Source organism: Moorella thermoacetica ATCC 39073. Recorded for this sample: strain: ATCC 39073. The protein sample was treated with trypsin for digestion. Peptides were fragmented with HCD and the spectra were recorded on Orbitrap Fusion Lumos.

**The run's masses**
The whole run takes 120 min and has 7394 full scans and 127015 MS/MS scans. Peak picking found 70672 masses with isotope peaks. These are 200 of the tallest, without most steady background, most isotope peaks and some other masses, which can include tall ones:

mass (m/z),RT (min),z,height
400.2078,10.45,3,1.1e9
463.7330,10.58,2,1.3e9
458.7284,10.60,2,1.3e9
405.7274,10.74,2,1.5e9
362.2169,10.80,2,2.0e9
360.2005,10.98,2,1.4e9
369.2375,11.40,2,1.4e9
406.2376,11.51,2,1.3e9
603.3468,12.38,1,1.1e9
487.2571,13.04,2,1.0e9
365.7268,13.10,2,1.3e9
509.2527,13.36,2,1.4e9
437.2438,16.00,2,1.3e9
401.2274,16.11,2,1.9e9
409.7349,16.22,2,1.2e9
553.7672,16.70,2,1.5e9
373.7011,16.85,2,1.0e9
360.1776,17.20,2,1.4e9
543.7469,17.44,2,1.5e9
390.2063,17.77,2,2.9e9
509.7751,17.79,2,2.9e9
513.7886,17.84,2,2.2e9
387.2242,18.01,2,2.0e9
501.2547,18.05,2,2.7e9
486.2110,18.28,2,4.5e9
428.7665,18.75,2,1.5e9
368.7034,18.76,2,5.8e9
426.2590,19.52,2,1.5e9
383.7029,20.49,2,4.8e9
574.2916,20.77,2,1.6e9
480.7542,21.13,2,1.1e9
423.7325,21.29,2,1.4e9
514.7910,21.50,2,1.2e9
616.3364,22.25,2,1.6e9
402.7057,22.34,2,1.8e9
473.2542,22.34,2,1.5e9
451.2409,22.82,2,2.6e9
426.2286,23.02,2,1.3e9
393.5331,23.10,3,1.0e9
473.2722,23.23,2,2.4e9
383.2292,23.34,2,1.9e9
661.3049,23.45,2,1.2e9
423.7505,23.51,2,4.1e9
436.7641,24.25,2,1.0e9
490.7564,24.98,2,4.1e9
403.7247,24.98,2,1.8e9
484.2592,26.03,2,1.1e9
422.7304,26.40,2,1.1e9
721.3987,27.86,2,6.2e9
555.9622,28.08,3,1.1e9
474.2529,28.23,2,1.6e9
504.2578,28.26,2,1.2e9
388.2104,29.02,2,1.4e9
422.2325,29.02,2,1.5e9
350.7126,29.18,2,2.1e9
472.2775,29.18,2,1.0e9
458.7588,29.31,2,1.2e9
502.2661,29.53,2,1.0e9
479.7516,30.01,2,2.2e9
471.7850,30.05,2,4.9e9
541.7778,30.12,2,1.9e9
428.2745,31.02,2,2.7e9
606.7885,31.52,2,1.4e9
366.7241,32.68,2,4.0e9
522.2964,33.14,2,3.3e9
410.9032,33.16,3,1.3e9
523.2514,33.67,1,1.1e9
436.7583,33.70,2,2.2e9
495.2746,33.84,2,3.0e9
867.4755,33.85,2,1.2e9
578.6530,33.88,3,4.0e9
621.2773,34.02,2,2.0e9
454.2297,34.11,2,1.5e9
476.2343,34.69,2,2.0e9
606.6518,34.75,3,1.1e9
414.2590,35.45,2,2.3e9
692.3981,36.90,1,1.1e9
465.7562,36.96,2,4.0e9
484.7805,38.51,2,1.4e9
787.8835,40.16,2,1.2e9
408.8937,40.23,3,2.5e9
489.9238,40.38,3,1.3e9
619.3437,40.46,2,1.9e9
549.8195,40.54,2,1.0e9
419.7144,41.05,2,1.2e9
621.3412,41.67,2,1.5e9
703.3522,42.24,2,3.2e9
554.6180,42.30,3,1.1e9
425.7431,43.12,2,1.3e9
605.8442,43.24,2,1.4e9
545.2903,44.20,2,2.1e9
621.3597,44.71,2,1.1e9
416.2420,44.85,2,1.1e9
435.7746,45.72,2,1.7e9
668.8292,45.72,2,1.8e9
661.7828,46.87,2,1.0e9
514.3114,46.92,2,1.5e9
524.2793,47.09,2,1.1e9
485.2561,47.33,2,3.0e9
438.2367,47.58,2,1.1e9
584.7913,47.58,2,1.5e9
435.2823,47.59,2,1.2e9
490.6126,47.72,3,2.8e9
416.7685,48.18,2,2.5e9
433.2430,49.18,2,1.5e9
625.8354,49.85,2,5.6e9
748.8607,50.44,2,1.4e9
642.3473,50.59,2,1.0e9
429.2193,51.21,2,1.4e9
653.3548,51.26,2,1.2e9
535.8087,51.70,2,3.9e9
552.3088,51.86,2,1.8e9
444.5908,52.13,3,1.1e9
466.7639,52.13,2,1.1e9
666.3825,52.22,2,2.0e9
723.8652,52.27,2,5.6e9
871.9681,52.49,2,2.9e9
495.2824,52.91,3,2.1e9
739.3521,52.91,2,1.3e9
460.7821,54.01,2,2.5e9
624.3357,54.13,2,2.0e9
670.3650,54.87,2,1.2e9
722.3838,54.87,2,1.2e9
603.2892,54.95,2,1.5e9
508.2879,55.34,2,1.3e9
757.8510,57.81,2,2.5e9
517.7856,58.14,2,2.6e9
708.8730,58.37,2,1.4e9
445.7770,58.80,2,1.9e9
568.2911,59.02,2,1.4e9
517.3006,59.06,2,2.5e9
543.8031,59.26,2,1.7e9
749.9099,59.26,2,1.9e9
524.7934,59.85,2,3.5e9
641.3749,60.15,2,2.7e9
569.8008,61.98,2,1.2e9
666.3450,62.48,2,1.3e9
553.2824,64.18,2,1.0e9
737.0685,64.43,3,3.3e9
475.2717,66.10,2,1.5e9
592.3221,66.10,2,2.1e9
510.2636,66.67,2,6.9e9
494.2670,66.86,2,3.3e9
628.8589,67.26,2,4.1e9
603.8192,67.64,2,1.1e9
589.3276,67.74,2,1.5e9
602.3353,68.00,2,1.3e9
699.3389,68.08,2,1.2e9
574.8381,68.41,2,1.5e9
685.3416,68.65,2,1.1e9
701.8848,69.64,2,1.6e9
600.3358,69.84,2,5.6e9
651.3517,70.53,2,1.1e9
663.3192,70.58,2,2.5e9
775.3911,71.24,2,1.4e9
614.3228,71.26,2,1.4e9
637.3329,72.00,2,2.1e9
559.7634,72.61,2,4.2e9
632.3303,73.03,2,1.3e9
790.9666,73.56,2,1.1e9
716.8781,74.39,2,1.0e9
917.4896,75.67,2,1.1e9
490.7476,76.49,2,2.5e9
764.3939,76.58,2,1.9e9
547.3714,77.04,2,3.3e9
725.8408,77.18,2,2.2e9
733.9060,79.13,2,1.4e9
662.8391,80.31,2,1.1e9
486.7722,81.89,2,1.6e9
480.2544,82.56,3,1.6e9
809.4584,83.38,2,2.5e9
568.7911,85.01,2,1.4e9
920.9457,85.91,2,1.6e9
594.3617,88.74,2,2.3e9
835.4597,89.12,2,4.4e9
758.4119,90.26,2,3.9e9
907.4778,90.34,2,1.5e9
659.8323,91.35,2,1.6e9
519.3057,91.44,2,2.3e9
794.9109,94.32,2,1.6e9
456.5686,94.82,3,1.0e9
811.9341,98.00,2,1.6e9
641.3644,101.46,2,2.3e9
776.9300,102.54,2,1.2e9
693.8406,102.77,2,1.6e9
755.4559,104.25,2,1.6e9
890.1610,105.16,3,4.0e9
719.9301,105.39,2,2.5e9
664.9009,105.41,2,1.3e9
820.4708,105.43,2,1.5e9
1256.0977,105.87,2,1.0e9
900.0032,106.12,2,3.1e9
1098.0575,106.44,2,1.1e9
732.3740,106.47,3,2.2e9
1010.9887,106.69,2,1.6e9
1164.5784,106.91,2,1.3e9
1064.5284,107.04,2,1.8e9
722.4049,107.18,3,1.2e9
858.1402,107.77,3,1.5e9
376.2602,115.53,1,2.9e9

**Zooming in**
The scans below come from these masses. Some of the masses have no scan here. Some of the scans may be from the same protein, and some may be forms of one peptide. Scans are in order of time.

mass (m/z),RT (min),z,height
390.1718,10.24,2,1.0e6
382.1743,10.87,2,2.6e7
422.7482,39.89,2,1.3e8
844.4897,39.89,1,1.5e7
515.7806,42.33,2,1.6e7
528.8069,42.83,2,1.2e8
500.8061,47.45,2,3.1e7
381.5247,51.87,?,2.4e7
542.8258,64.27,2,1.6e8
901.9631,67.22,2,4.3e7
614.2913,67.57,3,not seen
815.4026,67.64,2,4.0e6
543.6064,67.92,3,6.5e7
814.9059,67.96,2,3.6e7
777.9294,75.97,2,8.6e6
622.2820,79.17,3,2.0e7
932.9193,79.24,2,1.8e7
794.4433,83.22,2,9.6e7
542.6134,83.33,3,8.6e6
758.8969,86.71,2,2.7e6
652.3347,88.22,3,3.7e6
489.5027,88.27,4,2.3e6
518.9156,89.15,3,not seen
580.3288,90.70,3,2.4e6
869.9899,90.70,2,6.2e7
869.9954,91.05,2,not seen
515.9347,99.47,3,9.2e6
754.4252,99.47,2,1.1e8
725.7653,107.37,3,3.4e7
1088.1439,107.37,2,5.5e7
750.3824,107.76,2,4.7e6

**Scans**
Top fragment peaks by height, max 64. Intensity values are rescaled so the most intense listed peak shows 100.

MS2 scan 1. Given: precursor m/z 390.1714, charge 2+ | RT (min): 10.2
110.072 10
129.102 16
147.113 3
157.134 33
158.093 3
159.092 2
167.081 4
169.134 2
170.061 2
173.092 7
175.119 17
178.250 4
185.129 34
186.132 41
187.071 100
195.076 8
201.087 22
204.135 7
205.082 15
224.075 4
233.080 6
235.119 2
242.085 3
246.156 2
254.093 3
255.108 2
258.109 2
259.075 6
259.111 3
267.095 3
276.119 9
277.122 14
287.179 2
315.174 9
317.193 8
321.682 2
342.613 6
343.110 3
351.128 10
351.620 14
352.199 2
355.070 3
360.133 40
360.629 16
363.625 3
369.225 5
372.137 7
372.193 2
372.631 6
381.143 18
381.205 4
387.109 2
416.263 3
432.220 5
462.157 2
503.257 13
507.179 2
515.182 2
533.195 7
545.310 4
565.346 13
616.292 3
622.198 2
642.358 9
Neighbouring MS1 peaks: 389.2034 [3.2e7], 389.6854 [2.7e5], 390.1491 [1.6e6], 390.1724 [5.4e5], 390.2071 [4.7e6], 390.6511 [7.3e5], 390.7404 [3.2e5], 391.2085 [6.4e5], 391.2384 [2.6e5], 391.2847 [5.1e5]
Shortlist:
* EM[Oxidation]ADAAR (highly likely, 90%)
Identified fragments:
y1-NH3: 158.093
y1: 175.119
y2: 246.156
b2-H2O: 259.075
y3: 317.193
y4: 432.220
y5: 503.257

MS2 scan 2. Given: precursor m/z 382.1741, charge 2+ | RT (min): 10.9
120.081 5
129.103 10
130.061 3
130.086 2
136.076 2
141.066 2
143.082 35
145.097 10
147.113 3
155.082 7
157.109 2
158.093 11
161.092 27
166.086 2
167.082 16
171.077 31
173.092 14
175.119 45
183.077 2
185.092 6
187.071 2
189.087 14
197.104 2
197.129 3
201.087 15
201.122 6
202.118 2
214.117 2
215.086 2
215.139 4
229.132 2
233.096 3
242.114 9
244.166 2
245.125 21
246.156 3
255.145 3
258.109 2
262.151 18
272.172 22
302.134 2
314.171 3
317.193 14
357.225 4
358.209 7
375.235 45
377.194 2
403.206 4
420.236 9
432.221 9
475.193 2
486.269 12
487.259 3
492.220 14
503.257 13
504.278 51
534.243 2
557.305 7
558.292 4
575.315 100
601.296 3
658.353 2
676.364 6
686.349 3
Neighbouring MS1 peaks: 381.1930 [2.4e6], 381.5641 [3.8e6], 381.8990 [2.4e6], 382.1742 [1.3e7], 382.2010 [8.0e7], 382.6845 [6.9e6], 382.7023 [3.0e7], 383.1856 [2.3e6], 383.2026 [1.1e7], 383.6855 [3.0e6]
Against scan 1, this peptide measures about 15.99 Da lighter. Recurring here: scan 1's y1, y2, y3, y4 and y5.
Shortlist:
* EMADAAR (highly likely, 90%)
Identified fragments:
y1-H2O: 157.109
y1-NH3: 158.093
y1: 175.119
y2-NH3: 229.132
a2: 233.096
y2: 246.156
y3: 317.193
y4: 432.221
y5: 503.257
Further peaks fit a co-eluting peptide: STAEISR, charge 2, m/z 382.20; its peaks: b2 189.087, y2 262.151, y3 375.235, y4 504.278, y5 575.315, y6 676.364

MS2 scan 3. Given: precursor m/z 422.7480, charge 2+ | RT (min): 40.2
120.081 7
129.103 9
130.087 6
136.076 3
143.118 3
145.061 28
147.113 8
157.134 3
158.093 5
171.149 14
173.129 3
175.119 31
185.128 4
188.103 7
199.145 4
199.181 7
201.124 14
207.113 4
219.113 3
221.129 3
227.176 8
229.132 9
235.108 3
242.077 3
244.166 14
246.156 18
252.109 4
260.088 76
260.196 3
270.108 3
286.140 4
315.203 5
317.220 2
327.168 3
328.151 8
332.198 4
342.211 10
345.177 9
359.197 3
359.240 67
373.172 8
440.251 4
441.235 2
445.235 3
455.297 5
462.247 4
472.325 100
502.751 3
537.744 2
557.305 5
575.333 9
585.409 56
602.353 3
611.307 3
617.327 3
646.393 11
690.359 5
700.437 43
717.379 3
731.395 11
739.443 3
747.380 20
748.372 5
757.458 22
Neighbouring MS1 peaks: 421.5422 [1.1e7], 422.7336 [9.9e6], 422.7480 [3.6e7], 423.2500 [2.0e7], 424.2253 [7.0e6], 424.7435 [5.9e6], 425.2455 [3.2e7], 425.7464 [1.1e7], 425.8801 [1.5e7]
Shortlist:
* SGDLLLAR (almost certain, 99%)
Identified fragments:
b2: 145.061
int(LA-CO): 157.134
y1-NH3: 158.093
y1: 175.119
int(LA): 185.128
int(LL-CO): 199.181
int(LL): 227.176
y2-NH3: 229.132
b3-H2O: 242.077
y2: 246.156
b3: 260.088
int(GDL): 286.140
y3-NH3: 342.211
a4: 345.177
y3: 359.240
b4: 373.172
y4-NH3: 455.297
y4: 472.325
y5: 585.409
y6: 700.437
y7-H2O: 739.443
y7: 757.458

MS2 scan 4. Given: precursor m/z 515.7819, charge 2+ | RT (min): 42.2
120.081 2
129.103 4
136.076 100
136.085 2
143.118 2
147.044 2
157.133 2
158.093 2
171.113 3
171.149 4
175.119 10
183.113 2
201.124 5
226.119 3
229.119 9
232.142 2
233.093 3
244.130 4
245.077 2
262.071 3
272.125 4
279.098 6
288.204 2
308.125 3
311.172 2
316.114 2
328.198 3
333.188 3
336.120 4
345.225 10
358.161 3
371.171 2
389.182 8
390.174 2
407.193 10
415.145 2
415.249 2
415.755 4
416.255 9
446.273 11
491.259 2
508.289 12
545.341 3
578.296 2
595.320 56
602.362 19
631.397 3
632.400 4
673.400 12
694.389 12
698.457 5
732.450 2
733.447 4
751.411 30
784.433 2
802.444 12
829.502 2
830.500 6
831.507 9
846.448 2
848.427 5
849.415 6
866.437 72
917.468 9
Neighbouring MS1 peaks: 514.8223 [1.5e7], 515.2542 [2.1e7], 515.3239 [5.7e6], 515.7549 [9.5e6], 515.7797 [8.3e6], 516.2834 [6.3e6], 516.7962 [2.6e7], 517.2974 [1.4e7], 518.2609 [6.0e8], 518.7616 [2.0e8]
Shortlist:
* LDEAGVLTGR (almost certain, 99%)
Identified fragments:
y1-NH3: 158.093
y1: 175.119
a2: 201.124
b2: 229.119
y2: 232.142
y7-H2O++: 328.198
y3: 333.188
b3: 358.161
y4: 446.273
y5: 545.341
y6: 602.362
y7: 673.400
y8-H2O: 784.433
y8: 802.444
y9: 917.468

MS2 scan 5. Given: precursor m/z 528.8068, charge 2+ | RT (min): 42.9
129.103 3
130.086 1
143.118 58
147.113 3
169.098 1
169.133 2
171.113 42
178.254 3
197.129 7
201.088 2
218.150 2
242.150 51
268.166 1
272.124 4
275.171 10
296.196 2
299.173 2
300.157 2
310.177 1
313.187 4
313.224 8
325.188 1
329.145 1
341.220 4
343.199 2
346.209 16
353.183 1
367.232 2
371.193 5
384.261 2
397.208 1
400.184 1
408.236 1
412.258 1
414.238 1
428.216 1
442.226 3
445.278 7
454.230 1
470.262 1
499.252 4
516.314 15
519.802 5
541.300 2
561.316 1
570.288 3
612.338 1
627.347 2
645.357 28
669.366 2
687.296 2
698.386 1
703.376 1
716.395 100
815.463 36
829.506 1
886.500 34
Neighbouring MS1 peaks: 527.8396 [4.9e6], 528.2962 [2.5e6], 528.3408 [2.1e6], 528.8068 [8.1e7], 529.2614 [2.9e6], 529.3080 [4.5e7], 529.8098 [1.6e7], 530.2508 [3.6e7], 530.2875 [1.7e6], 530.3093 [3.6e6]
Shortlist:
* GLAVAEAVAGAK (almost certain, 99%)
Identified fragments:
y1-H2O: 129.103
y1-NH3: 130.086
a2: 143.118
y1: 147.113
b2: 171.113
int(AE): 201.088
y2: 218.150
b3: 242.150
int(AEA): 272.124
y3: 275.171
int(AVAG): 299.173
int(VAE): 300.157
a4: 313.224
b4: 341.220
y4: 346.209
int(AVAE): 371.193
a5: 384.261
y9++: 408.236
b5: 412.258
y5: 445.278
y6: 516.314
parent-H2O++: 519.802
b6: 541.300
b7: 612.338
y7-H2O: 627.347
y7: 645.357
y8-H2O: 698.386
y8: 716.395
y9: 815.463
y10: 886.500

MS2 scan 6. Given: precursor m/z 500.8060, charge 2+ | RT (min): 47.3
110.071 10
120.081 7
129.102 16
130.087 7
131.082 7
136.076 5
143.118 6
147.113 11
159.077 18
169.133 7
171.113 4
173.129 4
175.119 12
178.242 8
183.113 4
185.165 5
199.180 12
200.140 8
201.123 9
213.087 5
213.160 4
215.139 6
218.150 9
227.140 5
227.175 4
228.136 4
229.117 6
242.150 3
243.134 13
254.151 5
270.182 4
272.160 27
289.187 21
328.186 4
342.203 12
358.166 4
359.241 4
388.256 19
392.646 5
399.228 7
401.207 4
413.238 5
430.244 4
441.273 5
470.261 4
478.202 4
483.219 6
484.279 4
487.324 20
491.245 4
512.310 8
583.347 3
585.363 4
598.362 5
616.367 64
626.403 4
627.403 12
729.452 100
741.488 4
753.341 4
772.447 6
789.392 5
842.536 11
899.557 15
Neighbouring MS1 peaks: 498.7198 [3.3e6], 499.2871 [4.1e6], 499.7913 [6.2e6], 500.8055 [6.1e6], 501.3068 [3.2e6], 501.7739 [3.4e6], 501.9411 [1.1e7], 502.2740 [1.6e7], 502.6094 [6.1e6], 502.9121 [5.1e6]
Shortlist:
* TGIIEVVAAK (almost certain, 99%)
Identified fragments:
y1-H2O: 129.102
y1-NH3: 130.087
a2: 131.082
int(GI-CO): 143.118
y1: 147.113
b2: 159.077
int(GI): 171.113
int(II-CO): 199.180
y2-H2O: 200.140
y2-NH3: 201.123
int(IE-CO): 215.139
y2: 218.150
int(II): 227.175
int(EV): 229.117
int(VAA): 242.150
int(IE): 243.134
b3-H2O: 254.151
int(VVA): 270.182
b3: 272.160
y3: 289.187
int(EVV): 328.186
int(IEV): 342.203
y4: 388.256
int(GIIE): 413.238
y9-H2O++: 441.273
y5: 487.324
y6-H2O: 598.362
y6: 616.367
y7: 729.452
y8: 842.536
y9: 899.557

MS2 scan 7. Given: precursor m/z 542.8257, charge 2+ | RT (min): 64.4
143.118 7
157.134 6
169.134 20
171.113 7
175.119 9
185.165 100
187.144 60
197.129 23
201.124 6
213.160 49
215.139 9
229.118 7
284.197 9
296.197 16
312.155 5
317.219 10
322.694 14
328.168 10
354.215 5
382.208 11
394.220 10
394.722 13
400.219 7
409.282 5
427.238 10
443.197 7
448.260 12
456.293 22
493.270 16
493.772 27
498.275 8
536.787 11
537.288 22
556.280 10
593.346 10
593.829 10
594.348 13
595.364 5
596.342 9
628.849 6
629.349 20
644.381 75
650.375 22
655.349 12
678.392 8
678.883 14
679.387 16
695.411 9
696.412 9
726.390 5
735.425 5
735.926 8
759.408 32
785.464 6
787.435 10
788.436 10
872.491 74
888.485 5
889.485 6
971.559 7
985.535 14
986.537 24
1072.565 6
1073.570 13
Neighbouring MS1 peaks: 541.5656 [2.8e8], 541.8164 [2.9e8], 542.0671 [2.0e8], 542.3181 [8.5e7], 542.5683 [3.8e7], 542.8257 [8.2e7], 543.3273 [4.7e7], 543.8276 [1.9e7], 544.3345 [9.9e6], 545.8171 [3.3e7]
Shortlist:
* LVIDPVMVAK (almost certain, 99%)
Identified fragments:
a2: 185.165
y2-NH3: 201.124
b2: 213.160
int(DPV): 312.155
y3: 317.219
y6++: 322.694
int(PVM): 328.168
int(PVMV): 427.238
int(DPVM): 443.197
y4: 448.260
int(PVMVA): 498.275
y6: 644.381
y7: 759.408
y8: 872.491
y9: 971.559
Further peaks fit a co-eluting peptide: TLGGAPVVIVALSPTHGHPALR, charge 4, m/z 541.57; its peaks: y1 175.119, b2 215.139, b5 400.219, y4 456.293, b7 596.342, y6 650.375, b8 695.411, y7 787.435, y8 888.485, y9 985.535, y10 1072.565

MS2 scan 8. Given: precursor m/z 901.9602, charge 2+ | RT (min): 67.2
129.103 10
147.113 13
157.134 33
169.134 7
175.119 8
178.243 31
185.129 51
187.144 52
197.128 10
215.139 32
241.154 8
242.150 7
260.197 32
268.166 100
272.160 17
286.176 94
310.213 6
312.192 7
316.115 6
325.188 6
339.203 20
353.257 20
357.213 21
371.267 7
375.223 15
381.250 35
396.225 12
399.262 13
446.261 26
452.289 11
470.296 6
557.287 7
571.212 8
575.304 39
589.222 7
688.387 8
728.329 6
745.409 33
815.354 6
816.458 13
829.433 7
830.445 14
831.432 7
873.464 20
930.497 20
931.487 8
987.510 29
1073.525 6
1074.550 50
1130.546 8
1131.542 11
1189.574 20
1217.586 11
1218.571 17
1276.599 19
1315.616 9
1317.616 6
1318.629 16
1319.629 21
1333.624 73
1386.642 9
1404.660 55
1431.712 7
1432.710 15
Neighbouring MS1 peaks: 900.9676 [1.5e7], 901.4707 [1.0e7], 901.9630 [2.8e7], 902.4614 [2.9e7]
Shortlist:
* ALTIAGSDSGGGAGIEADLK (almost certain, 99%)
Identified fragments:
y1-H2O: 129.103
y1: 147.113
a2: 157.134
b2: 185.129
int(LT-CO): 187.144
int(LT-H2O): 197.128
int(LT): 215.139
int(IAG): 242.150
y2: 260.197
b3-H2O: 268.166
b3: 286.176
int(EAD): 316.115
y3-H2O: 357.213
a4: 371.267
y3: 375.223
b4-H2O: 381.250
b4: 399.262
y4: 446.261
b5-H2O: 452.289
b5: 470.296
y5: 575.304
y6: 688.387
y7: 745.409
y9: 873.464
y10: 930.497
y11: 987.510
y12: 1074.550
y13: 1189.574
y14: 1276.599
y15-H2O: 1315.616
y15: 1333.624
y16-H2O: 1386.642
y16: 1404.660

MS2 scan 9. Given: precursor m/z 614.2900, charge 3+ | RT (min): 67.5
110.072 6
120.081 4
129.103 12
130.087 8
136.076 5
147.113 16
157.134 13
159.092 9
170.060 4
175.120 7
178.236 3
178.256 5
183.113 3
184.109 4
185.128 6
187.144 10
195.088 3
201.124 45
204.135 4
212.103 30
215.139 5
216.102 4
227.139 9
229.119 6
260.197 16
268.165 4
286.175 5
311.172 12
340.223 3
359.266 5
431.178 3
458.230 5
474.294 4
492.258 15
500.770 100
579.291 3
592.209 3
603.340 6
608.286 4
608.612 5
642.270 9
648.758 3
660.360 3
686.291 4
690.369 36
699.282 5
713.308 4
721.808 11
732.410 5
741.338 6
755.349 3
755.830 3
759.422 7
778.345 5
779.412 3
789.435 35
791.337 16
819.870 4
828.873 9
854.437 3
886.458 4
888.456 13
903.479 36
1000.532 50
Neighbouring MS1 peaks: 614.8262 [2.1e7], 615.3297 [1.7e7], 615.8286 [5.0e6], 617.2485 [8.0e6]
Shortlist:
* ALTIAGSDSGGGAGIEADLK plus a calcium ion in place of two protons (+37.947 Da), site not determined (about even, 40%)
* another sequence or form (about even, 60%)
Identified fragments:
y1-H2O: 129.103
y1-NH3: 130.087
y1: 147.113
a2: 157.134
b2: 185.128
y2: 260.197
b3-H2O: 268.165
b3: 286.175
parent-H2O+++: 608.286
parent-NH3+++: 608.612
y15++: 686.291
y16++: 721.808
y17++: 778.345
y18-H2O++: 819.870
y18++: 828.873

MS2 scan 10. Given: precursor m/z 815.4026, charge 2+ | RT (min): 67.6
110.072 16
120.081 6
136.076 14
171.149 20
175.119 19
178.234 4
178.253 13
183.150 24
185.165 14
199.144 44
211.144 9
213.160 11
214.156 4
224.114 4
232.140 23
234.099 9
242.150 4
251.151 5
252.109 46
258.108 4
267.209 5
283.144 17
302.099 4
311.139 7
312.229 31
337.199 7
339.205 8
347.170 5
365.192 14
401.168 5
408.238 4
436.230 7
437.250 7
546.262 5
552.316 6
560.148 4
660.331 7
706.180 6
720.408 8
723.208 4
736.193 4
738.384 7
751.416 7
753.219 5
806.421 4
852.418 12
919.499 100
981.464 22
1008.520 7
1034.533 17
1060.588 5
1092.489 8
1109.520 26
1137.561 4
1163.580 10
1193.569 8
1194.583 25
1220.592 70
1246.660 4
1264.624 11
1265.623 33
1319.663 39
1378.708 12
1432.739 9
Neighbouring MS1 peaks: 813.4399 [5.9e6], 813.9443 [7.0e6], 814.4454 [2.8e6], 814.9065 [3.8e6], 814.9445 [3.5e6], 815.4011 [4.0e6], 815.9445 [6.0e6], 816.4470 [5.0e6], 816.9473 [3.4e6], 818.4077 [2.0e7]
Shortlist:
* GGHLAGEATDILFDGR isolated at M+1 (more likely than not, 80%)
* another sequence or form (less likely, 20%)
Identified fragments:
Imm-H: 110.072
Imm-F: 120.081
y1: 175.119
a3: 224.114
y2: 232.140
b3-H2O: 234.099
b3: 252.109
a4: 337.199
y3: 347.170
b4: 365.192
a5: 408.238
b5: 436.230
y6: 720.408
y11: 1193.569
y11 isotope: 1194.583
y12: 1264.624
y12 isotope: 1265.623

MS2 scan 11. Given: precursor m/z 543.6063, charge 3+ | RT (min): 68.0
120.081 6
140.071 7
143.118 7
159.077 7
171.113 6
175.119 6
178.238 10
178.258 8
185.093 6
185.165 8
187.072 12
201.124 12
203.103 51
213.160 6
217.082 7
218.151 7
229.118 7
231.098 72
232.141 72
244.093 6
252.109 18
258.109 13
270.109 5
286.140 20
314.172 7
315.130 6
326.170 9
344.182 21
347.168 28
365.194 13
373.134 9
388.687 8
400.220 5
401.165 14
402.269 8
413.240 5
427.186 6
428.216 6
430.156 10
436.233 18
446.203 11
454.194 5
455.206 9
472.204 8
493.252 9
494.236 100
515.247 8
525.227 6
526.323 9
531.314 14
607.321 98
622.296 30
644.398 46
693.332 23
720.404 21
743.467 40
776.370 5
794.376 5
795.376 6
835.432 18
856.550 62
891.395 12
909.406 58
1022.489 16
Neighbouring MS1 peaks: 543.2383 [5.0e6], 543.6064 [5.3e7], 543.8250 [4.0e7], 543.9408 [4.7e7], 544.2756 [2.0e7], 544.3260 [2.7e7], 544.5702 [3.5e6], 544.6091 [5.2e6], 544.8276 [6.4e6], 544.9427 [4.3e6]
Shortlist:
* GGHLAGEATDILFDGR (almost certain, 99%)
Identified fragments:
Imm-F: 120.081
int(GE-CO): 159.077
y1: 175.119
int(GE): 187.072
int(DI-CO): 201.124
int(TD): 217.082
int(DI): 229.118
y2: 232.141
b3: 252.109
int(AGE): 258.109
y3: 347.168
b4: 365.194
b9-H2O++: 388.687
b5: 436.233
b10-H2O++: 446.203
b10++: 455.206
b6: 493.252
y4: 494.236
y5: 607.321
b7: 622.296
b8: 693.332
y6: 720.404
b9-H2O: 776.370
b9: 794.376
y7: 835.432
b10-H2O: 891.395
b10: 909.406
b11: 1022.489
Further peaks fit a co-eluting peptide: TELVLEAIAK, charge 2, m/z 543.82; its peaks: y2 218.151, b2 231.098, b3 344.182, y4 402.269, y5 531.314, y6 644.398, y7 743.467, y8 856.550

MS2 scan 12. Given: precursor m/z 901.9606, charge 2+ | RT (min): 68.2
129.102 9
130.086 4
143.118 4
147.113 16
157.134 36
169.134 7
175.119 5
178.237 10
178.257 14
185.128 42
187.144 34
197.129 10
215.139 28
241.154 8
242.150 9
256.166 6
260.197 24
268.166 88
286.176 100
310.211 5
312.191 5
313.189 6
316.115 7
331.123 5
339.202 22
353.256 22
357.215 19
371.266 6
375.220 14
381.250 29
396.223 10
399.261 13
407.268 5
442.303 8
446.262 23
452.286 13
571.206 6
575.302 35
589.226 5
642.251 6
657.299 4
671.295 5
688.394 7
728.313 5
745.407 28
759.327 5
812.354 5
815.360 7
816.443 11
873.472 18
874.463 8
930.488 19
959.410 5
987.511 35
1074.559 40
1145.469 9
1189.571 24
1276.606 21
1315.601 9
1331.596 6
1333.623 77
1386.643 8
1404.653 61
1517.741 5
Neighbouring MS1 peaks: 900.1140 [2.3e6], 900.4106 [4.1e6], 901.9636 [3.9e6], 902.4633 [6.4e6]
Same precursor as scan 8. The peaks in common include scan 8's y7, y9, y10, y11, y13, y14, y15 and y16.
Shortlist:
* ALTIAGSDSGGGAGIEADLK (almost certain, 99%)
Identified fragments:
y1-H2O: 129.102
y1-NH3: 130.086
y1: 147.113
a2: 157.134
b2: 185.128
int(LT-CO): 187.144
int(LT-H2O): 197.129
int(LT): 215.139
int(IAG): 242.150
y2: 260.197
b3-H2O: 268.166
b3: 286.176
int(EAD): 316.115
int(AGSD): 331.123
y3-H2O: 357.215
a4: 371.266
y3: 375.220
b4-H2O: 381.250
b4: 399.261
y4: 446.262
b5-H2O: 452.286
y5: 575.302
y6: 688.394
y7: 745.407
y8: 816.443
y9: 873.472
y10: 930.488
y11: 987.511
y13: 1189.571
y14: 1276.606
y15-H2O: 1315.601
y15: 1333.623
y16-H2O: 1386.643
y16: 1404.653
y17: 1517.741

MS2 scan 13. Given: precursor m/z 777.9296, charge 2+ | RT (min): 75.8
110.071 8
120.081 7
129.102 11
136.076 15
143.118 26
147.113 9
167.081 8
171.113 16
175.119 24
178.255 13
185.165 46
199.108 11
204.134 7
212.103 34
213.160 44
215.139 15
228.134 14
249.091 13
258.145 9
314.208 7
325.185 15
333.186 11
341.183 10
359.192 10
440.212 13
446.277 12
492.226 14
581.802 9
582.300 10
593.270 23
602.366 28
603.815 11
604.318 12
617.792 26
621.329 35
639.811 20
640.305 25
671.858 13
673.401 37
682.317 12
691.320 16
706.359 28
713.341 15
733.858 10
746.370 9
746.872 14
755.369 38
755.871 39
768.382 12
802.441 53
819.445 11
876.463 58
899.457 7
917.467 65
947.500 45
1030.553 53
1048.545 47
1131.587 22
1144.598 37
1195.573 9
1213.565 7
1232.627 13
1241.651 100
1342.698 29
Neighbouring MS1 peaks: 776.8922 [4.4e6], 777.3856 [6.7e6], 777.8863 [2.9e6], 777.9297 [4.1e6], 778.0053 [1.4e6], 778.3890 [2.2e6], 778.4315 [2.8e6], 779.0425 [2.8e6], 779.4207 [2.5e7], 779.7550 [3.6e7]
Compared with scan 4, the neutral mass is about 524.30 Da heavier. Recurring here: that scan's y1, y3, y4, y6, y7, y8 and y9.
Shortlist:
* VITPNLDEAGVLTGR (almost certain, 99%)
Identified fragments:
int(TP-CO): 171.113
y1: 175.119
a2: 185.165
int(TP): 199.108
int(PN): 212.103
b2: 213.160
int(IT): 215.139
int(NL): 228.134
b3: 314.208
int(PNL): 325.185
y3: 333.186
int(PNLD): 440.212
y4: 446.277
y6: 602.366
y12++: 621.329
y13++: 671.858
y7: 673.401
y8: 802.441
y9-H2O: 899.457
y9: 917.467
y10: 1030.553
y11: 1144.598
y12: 1241.651
y13: 1342.698

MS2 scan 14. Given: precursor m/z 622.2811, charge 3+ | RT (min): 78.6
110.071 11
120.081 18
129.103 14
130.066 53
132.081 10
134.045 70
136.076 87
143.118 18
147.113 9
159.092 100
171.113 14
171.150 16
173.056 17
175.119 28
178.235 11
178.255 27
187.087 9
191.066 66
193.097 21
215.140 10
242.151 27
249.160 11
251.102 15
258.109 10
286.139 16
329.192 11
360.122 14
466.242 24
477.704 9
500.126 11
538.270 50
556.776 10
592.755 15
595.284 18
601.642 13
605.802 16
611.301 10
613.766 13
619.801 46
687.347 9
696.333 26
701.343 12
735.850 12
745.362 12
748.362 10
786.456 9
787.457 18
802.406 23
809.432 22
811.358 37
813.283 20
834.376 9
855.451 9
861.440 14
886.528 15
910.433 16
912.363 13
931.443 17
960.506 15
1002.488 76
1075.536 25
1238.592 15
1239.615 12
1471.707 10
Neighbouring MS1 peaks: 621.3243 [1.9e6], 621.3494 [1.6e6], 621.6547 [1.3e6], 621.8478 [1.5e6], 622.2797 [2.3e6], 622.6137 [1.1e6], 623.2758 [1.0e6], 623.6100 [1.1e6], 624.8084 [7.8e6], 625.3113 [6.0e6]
Shortlist:
* GYGPVHHLVDYYSWGD (almost certain, 99%)
Identified fragments:
Imm-H: 110.071
y1: 134.045
Imm-Y: 136.076
Imm-W: 159.092
y2-H2O: 173.056
y2: 191.066
a2: 193.097
int(YS): 251.102
b10++: 538.270
b6: 611.301
b11++: 619.801
b12++: 701.343
b13-H2O++: 735.850
b7: 748.362
b8: 861.440
b9: 960.506
b10: 1075.536
b11: 1238.592

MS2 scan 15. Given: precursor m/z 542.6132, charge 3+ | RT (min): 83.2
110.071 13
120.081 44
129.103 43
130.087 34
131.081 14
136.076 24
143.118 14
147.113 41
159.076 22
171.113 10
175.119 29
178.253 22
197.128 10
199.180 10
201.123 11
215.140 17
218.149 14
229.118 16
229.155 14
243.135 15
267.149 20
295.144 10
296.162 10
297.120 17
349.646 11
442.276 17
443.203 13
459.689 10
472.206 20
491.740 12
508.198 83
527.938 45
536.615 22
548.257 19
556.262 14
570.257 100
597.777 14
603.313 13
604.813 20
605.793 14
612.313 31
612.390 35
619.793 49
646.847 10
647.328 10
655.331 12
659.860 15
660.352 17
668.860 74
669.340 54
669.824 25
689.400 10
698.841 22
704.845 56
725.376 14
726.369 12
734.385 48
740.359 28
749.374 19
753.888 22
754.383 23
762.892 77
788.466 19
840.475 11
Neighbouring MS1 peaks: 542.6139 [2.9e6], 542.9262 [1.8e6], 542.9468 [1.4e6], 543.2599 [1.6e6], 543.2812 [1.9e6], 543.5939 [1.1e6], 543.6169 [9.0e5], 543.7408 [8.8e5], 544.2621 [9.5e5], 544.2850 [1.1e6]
Shortlist:
* TGMLANTGIIEVVAAK with a calcium ion in place of two protons (+37.947 Da); the site is not settled (less likely, 35%)
* another sequence or form (more likely than not, 65%)
Identified fragments:
y1-H2O: 129.103
y1-NH3: 130.087
a2: 131.081
y1: 147.113
b2: 159.076
y2-NH3: 201.123
y2: 218.149
parent-H2O+++: 536.615
y12-H2O++: 603.313
y12++: 612.313
y13-H2O++: 659.860
y13-NH3++: 660.352
y13++: 668.860
y14-H2O++: 725.376
y14++: 734.385
y7-H2O: 749.374
y15-H2O++: 753.888
y15-NH3++: 754.383
y15++: 762.892

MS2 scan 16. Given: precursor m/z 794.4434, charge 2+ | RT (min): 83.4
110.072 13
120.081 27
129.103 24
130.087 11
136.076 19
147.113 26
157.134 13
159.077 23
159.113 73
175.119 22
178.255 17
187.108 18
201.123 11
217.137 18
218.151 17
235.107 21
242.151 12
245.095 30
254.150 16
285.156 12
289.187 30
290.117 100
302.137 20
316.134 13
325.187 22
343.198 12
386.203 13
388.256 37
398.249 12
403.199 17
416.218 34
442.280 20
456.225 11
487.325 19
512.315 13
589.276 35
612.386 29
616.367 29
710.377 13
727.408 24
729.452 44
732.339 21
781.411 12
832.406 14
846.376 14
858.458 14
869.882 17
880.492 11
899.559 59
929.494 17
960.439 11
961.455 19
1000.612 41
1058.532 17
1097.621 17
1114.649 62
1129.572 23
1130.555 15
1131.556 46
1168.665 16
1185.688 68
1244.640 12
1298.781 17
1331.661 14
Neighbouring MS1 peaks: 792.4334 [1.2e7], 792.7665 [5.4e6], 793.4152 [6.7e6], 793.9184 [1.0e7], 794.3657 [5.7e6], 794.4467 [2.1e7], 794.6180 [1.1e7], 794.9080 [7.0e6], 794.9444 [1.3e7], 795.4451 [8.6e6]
Relative to scan 6, the neutral mass is about 587.27 Da heavier. Recurring here: scan 6's y1, y2, y3, y4, y5, y6, y7 and y9.
Shortlist:
* TGMLANTGIIEVVAAK (almost certain, 99%)
Identified fragments:
y1-H2O: 129.103
y1-NH3: 130.087
y1: 147.113
b2: 159.077
y2-NH3: 201.123
y2: 218.151
int(VAA): 242.151
y3: 289.187
b3: 290.117
int(NTGI): 386.203
y4: 388.256
b4: 403.199
b5-H2O: 456.225
y5: 487.325
y6: 616.367
y7: 729.452
y9: 899.559
y10: 1000.612
y11-NH3: 1097.621
y11: 1114.649
y12-NH3: 1168.665
y12: 1185.688
y13: 1298.781
Further peaks fit a co-eluting peptide: FAAGLAEAMDAVPGIR, charge 2, m/z 794.91; its peaks: y1 175.119, y4 442.280, y6 612.386, y7 727.408, y9 929.494, y10 1058.532, y11 1129.572

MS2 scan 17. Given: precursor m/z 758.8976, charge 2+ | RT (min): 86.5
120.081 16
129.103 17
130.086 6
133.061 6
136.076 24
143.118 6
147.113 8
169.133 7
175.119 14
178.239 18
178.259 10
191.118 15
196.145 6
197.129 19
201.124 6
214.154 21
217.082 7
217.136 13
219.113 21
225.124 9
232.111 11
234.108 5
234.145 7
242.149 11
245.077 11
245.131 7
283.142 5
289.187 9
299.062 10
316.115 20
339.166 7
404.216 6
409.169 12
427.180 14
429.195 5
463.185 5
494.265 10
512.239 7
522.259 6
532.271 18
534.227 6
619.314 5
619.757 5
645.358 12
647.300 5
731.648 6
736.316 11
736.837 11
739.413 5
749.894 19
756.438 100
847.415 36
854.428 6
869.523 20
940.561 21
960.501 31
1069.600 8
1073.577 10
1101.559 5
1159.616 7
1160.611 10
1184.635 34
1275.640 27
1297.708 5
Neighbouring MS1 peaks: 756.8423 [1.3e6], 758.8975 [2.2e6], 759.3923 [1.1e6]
Shortlist:
* QLDSILSDIGADAAK (almost certain, 99%)
Identified fragments:
y1-H2O: 129.103
y1-NH3: 130.086
y1: 147.113
y2-NH3: 201.124
a2: 214.154
b2-NH3: 225.124
b2: 242.149
y3: 289.187
b3-H2O: 339.166
y4: 404.216
b4-NH3: 427.180
y6: 532.271
y7: 645.358
parent-H2O++: 749.894
y9: 847.415
b8-H2O: 854.428
y10: 960.501
y11: 1073.577
y12: 1160.611
y13: 1275.640
Further peaks fit a co-eluting peptide: FAIDEALPGSLVAGR, charge 2, m/z 758.41; its peaks: y1 175.119, b2 219.113, b6 647.300, y8 756.438, y9 869.523, y10 940.561, y11 1069.600, y13 1297.708

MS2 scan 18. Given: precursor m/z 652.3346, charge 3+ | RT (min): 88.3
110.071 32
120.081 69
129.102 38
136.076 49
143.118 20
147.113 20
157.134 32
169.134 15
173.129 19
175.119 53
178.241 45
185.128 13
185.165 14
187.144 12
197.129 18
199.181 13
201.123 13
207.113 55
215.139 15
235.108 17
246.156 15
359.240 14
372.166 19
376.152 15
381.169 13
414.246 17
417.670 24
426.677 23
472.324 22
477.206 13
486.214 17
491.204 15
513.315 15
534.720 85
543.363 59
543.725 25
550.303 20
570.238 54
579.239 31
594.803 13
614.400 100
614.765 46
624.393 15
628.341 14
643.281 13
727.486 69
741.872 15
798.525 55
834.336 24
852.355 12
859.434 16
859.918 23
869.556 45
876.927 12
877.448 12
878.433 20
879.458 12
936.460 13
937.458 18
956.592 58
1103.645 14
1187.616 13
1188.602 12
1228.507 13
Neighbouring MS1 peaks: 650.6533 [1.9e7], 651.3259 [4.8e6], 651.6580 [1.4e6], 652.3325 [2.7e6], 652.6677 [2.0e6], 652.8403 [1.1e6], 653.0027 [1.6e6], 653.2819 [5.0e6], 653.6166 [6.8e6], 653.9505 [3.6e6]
Shortlist:
* HTHGTGC[Carbamidomethyl]TFSAALAALLAR (almost certain, 99%)
Identified fragments:
Imm-H: 110.071
Imm-F: 120.081
int(AL-CO): 157.134
y1: 175.119
int(AL): 185.128
int(FS-CO): 207.113
int(FS): 235.108
y2: 246.156
y3: 359.240
b7++: 376.152
b8-H2O++: 417.670
b8++: 426.677
y4: 472.324
b9-H2O++: 491.204
b10-H2O++: 534.720
y5: 543.363
b10++: 543.725
b11-H2O++: 570.238
b11++: 579.239
y6: 614.400
b12++: 614.765
y7: 727.486
y8: 798.525
b8-H2O: 834.336
b8: 852.355
y9: 869.556
y10: 956.592
y11: 1103.645
b12: 1228.507

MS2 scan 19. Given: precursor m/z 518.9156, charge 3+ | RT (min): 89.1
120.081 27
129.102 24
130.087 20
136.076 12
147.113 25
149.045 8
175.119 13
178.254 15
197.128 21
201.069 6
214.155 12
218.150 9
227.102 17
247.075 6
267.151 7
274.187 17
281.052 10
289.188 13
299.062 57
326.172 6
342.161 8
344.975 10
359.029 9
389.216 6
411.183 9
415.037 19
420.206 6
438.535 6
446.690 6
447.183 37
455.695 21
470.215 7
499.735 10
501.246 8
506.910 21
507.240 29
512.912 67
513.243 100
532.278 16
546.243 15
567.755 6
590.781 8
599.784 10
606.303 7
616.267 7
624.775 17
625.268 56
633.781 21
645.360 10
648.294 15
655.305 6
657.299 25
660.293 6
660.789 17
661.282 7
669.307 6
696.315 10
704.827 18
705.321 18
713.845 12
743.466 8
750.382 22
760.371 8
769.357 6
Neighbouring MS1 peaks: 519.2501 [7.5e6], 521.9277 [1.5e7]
Against scan 17, this peptide measures about 37.94 Da heavier. Recurring here: that scan's y1, y3, y6 and y7.
Shortlist:
* QLDSILSDIGADAAK and a calcium ion in place of two protons (+37.947 Da), position not fixed by the fragments (highly likely, 90%)
Identified fragments:
y1-H2O: 129.102
y1-NH3: 130.087
y1: 147.113
a2: 214.155
y2: 218.150
y3: 289.188
y13+++: 438.535
y10++: 499.735
parent-H2O+++: 512.912
parent-NH3+++: 513.243
y6: 532.278
y12-H2O++: 590.781
y12++: 599.784
y7: 645.360
y13-H2O++: 648.294
y13++: 657.299
y14-H2O++: 704.827
y14-NH3++: 705.321
y14++: 713.845

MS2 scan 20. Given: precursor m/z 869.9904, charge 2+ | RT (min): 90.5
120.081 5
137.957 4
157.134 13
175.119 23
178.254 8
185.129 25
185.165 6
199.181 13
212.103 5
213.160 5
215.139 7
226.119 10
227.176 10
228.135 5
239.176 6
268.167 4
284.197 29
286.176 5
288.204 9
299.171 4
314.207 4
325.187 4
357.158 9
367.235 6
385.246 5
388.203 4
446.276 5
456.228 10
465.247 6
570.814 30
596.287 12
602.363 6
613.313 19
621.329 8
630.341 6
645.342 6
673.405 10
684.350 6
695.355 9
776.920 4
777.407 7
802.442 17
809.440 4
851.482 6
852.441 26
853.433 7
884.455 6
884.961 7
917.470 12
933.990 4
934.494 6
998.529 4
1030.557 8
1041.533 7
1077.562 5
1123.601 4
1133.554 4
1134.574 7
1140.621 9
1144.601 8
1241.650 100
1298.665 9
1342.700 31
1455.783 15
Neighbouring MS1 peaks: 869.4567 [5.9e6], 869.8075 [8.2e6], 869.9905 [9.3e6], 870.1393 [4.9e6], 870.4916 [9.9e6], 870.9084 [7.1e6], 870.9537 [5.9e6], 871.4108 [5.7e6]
Compared with scan 13, the neutral mass is about 184.12 Da heavier. The peaks in common include scan 13's y7, y8, y9, y10, y11, y12, y12++ and y13.
Shortlist:
* ALVITPNLDEAGVLTGR (almost certain, 99%)
Identified fragments:
a2: 157.134
y1: 175.119
b2: 185.129
int(LV-CO): 185.165
int(PN): 212.103
int(LV): 213.160
int(IT): 215.139
int(NL): 228.135
b3: 284.197
int(VIT): 314.207
int(PNL): 325.187
y4: 446.276
y6: 602.363
y12++: 621.329
y7: 673.405
y8: 802.442
y9: 917.470
y10: 1030.557
y11: 1144.601
y12: 1241.650
y13: 1342.700
y14: 1455.783

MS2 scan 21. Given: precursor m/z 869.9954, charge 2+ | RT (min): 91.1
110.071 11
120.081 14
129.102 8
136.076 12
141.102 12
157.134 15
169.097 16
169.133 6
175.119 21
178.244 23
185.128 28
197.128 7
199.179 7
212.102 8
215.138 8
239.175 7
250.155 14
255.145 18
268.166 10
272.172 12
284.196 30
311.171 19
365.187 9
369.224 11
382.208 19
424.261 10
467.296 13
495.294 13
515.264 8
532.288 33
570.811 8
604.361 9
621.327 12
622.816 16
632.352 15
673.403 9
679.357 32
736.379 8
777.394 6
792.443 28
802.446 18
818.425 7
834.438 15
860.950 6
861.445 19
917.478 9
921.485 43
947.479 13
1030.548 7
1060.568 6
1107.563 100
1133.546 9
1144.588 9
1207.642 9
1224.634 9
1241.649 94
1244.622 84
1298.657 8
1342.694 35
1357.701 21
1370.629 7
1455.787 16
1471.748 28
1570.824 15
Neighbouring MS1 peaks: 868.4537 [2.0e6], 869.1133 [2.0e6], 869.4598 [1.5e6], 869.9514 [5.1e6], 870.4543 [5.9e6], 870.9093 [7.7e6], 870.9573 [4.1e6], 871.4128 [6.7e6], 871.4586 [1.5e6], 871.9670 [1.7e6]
The same precursor as scan 20. Shared peaks include that scan's y8, y9, y10, y11, y12, y12++, y13 and y14.
Shortlist:
* ALVITPNLDEAGVLTGR (highly likely, 90%)
Identified fragments:
a2: 157.134
y1: 175.119
b2: 185.128
b3: 284.196
y12++: 621.327
y7: 673.403
y8: 802.446
y9: 917.478
y10: 1030.548
y11: 1144.588
y12-NH3: 1224.634
y12: 1241.649
y13: 1342.694
y14: 1455.787

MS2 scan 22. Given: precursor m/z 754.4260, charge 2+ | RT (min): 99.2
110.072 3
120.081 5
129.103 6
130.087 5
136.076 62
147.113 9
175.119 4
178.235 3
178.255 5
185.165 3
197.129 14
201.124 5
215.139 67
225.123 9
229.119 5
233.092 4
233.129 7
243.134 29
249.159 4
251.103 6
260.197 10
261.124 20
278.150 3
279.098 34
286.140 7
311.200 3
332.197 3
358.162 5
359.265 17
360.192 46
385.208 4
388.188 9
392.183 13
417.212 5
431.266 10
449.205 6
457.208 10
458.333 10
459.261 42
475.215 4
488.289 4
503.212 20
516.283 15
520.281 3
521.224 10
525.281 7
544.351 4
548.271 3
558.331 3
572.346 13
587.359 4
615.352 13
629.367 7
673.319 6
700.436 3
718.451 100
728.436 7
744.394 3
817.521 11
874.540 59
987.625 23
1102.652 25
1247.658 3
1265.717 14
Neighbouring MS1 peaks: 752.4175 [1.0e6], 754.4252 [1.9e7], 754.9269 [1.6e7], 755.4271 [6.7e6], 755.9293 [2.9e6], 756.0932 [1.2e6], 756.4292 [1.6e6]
Shortlist:
* ELYDLGVPYVVIK (almost certain, 99%)
Identified fragments:
y1-H2O: 129.103
y1-NH3: 130.087
Imm-Y: 136.076
y1: 147.113
int(VP): 197.129
int(DL-CO): 201.124
a2: 215.139
b2-H2O: 225.123
int(DL): 229.119
int(PY-CO): 233.129
b2: 243.134
int(YD-CO): 251.103
y2: 260.197
int(PY): 261.124
int(YD): 279.098
int(DLG): 286.140
y3: 359.265
int(VPY): 360.192
int(DLGV): 385.208
b3-H2O: 388.188
int(LYD): 392.183
int(GVPY): 417.212
int(YDLG): 449.205
y4: 458.333
int(VPYV): 459.261
b4-H2O: 503.212
b4: 521.224
int(PYVVI): 572.346
b6-H2O: 673.319
y6: 718.451
y7: 817.521
y8: 874.540
y9: 987.625
y10: 1102.652
y11: 1265.717

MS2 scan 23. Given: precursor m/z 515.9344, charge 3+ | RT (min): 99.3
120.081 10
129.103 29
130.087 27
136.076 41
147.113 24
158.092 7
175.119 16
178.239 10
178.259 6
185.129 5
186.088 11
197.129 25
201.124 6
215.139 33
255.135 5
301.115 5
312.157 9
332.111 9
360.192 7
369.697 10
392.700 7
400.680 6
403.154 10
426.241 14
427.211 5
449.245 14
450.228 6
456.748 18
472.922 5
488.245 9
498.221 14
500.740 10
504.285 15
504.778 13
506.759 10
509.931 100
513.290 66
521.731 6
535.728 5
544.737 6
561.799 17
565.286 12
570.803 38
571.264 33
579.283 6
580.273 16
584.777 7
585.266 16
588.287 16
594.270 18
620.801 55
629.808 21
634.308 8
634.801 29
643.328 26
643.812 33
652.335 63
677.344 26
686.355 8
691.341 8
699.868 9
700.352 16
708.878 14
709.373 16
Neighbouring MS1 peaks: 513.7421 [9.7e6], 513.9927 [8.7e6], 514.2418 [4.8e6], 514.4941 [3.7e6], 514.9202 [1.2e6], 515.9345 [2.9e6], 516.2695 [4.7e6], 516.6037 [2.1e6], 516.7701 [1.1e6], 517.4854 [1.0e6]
Shortlist: unknown

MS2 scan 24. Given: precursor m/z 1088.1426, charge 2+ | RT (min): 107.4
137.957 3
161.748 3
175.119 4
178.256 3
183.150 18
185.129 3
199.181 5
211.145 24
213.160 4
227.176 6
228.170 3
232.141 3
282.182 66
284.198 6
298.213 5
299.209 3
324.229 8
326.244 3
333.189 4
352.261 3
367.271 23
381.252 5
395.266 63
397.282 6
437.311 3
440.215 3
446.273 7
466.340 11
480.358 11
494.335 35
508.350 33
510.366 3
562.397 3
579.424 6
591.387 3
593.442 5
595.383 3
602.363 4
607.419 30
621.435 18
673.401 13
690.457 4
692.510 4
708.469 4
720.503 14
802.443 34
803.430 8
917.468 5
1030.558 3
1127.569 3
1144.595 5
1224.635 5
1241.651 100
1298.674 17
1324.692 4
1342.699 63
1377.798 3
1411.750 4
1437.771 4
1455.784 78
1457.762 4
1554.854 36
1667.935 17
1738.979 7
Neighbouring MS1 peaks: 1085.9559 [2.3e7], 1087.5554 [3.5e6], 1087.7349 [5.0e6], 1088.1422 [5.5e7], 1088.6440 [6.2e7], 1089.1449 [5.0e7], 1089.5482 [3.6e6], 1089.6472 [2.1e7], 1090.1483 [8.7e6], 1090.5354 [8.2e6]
Against scan 21, this peptide measures about 436.29 Da heavier. Shared peaks include that scan's y7, y8, y9, y10, y11, y12, y13 and y14. Moved by the same mass: scan 21's b2 to 621.435 (b6 here), b3 to 720.503 (b7 here).
Shortlist:
* LLPLALVITPNLDEAGVLTGR (almost certain, 99%)
Identified fragments:
y1: 175.119
int(LP-CO): 183.150
int(LA): 185.129
a2: 199.181
int(LP): 211.145
int(LV): 213.160
b2: 227.176
y2: 232.141
int(PLA): 282.182
int(ALV): 284.198
int(LAL): 298.213
b3: 324.229
int(LVI): 326.244
y3: 333.189
int(LPLA): 395.266
int(LALV): 397.282
b4: 437.311
int(PNLD): 440.215
y4: 446.273
a5: 480.358
int(PLALV): 494.335
b5: 508.350
a6: 593.442
y6: 602.363
int(PLALVI): 607.419
b6: 621.435
y7: 673.401
a7: 692.510
b7: 720.503
y8: 802.443
y9: 917.468
y10: 1030.558
y11-NH3: 1127.569
y11: 1144.595
y12-NH3: 1224.635
y12: 1241.651
y13-H2O: 1324.692
y13: 1342.699
y14-H2O: 1437.771
y14: 1455.784
y15: 1554.854
y16: 1667.935
y17: 1738.979

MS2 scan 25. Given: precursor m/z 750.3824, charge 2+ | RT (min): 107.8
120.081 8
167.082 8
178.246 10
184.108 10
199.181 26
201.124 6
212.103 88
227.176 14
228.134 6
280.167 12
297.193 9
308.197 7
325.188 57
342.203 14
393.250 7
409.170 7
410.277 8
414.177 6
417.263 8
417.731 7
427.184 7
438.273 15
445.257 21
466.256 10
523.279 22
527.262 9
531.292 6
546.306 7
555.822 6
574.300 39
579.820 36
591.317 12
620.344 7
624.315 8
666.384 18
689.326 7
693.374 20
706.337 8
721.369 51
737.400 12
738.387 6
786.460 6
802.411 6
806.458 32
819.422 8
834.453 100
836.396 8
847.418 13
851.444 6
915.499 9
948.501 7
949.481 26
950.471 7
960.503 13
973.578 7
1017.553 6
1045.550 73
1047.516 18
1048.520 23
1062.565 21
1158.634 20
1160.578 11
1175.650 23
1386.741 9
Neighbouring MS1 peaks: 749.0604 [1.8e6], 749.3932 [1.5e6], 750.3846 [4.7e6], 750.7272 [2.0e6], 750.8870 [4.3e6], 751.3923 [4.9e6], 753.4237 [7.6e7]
Shortlist:
* [Gln->pyro-Glu]-QLDSILSDIGADAAK (about even, 60%)
* another sequence or form (about even, 40%)
Identified fragments:
y2-NH3: 201.124
b4-H2O: 409.170
b4: 427.184
y9: 847.418
b9-H2O: 950.471
y10: 960.503

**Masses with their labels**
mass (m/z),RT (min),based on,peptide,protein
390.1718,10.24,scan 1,EM[Oxidation]ADAAR,Hydroxymethylpyrimidine/phosphomethylpyrimidine kinase (Q2RK55)
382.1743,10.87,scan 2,EMADAAR,Hydroxymethylpyrimidine/phosphomethylpyrimidine kinase (Q2RK55)
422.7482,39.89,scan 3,SGDLLLAR,Hydroxymethylpyrimidine/phosphomethylpyrimidine kinase (Q2RK55)
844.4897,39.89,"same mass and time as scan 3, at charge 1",SGDLLLAR,Hydroxymethylpyrimidine/phosphomethylpyrimidine kinase (Q2RK55)
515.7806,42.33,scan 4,LDEAGVLTGR,Hydroxymethylpyrimidine/phosphomethylpyrimidine kinase (Q2RK55)
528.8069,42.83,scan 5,GLAVAEAVAGAK,Hydroxymethylpyrimidine/phosphomethylpyrimidine kinase (Q2RK55)
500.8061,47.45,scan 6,TGIIEVVAAK,Hydroxymethylpyrimidine/phosphomethylpyrimidine kinase (Q2RK55)
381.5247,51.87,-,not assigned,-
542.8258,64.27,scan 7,LVIDPVMVAK,Hydroxymethylpyrimidine/phosphomethylpyrimidine kinase (Q2RK55)
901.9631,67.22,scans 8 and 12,ALTIAGSDSGGGAGIEADLK,Hydroxymethylpyrimidine/phosphomethylpyrimidine kinase (Q2RK55)
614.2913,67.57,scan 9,ALTIAGSDSGGGAGIEADLK with a calcium ion in place of two protons (+37.947 Da) (unlocalised) (only a guess),"Hydroxymethylpyrimidine/phosphomethylpyrimidine kinase (Q2RK55), if the peptide is right"
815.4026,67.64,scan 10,GGHLAGEATDILFDGR isolated at M+1 (uncertain),"Hydroxymethylpyrimidine/phosphomethylpyrimidine kinase (Q2RK55), if the peptide is right"
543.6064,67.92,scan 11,GGHLAGEATDILFDGR,Hydroxymethylpyrimidine/phosphomethylpyrimidine kinase (Q2RK55)
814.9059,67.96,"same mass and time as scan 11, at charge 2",GGHLAGEATDILFDGR,Hydroxymethylpyrimidine/phosphomethylpyrimidine kinase (Q2RK55)
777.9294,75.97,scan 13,VITPNLDEAGVLTGR,Hydroxymethylpyrimidine/phosphomethylpyrimidine kinase (Q2RK55)
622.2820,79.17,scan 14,GYGPVHHLVDYYSWGD,Hydroxymethylpyrimidine/phosphomethylpyrimidine kinase (Q2RK55)
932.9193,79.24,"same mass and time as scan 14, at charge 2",GYGPVHHLVDYYSWGD,Hydroxymethylpyrimidine/phosphomethylpyrimidine kinase (Q2RK55)
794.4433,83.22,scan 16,TGMLANTGIIEVVAAK,Hydroxymethylpyrimidine/phosphomethylpyrimidine kinase (Q2RK55)
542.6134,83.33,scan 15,"TGMLANTGIIEVVAAK and a calcium ion in place of two protons (+37.947 Da), position not fixed by the fragments (only a guess)","Hydroxymethylpyrimidine/phosphomethylpyrimidine kinase (Q2RK55), if the peptide is right"
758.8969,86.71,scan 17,QLDSILSDIGADAAK,Hydroxymethylpyrimidine/phosphomethylpyrimidine kinase (Q2RK55)
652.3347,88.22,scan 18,HTHGTGC[Carbamidomethyl]TFSAALAALLAR,Hydroxymethylpyrimidine/phosphomethylpyrimidine kinase (Q2RK55)
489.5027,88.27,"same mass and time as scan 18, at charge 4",HTHGTGC[Carbamidomethyl]TFSAALAALLAR,Hydroxymethylpyrimidine/phosphomethylpyrimidine kinase (Q2RK55)
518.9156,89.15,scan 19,QLDSILSDIGADAAK with a calcium ion in place of two protons (+37.947 Da); the site is not settled,Hydroxymethylpyrimidine/phosphomethylpyrimidine kinase (Q2RK55)
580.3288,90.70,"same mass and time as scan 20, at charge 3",ALVITPNLDEAGVLTGR,Hydroxymethylpyrimidine/phosphomethylpyrimidine kinase (Q2RK55)
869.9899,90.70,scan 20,ALVITPNLDEAGVLTGR,Hydroxymethylpyrimidine/phosphomethylpyrimidine kinase (Q2RK55)
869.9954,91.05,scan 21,ALVITPNLDEAGVLTGR,Hydroxymethylpyrimidine/phosphomethylpyrimidine kinase (Q2RK55)
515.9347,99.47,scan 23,not assigned,-
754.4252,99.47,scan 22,ELYDLGVPYVVIK,Hydroxymethylpyrimidine/phosphomethylpyrimidine kinase (Q2RK55)
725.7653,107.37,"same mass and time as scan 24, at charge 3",LLPLALVITPNLDEAGVLTGR,Hydroxymethylpyrimidine/phosphomethylpyrimidine kinase (Q2RK55)
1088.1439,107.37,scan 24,LLPLALVITPNLDEAGVLTGR,Hydroxymethylpyrimidine/phosphomethylpyrimidine kinase (Q2RK55)
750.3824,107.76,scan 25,[Gln->pyro-Glu]-QLDSILSDIGADAAK (uncertain),"Hydroxymethylpyrimidine/phosphomethylpyrimidine kinase (Q2RK55), if the peptide is right"

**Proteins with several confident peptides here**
- Scans 1, 2, 3, 4, 5, 6, 7, 8, 11, 12, 13, 14, 16, 17, 18, 19, 20, 21, 22 and 24: 16 peptides of Hydroxymethylpyrimidine/phosphomethylpyrimidine kinase (Moth_0867, Q2RK55). These scans cover residues 4-23, 61-91, 100-117, 127-147, 154-189, 203-233 and 249-264 of its 264 residues. Scans 9, 10, 15 and 25 may belong here too.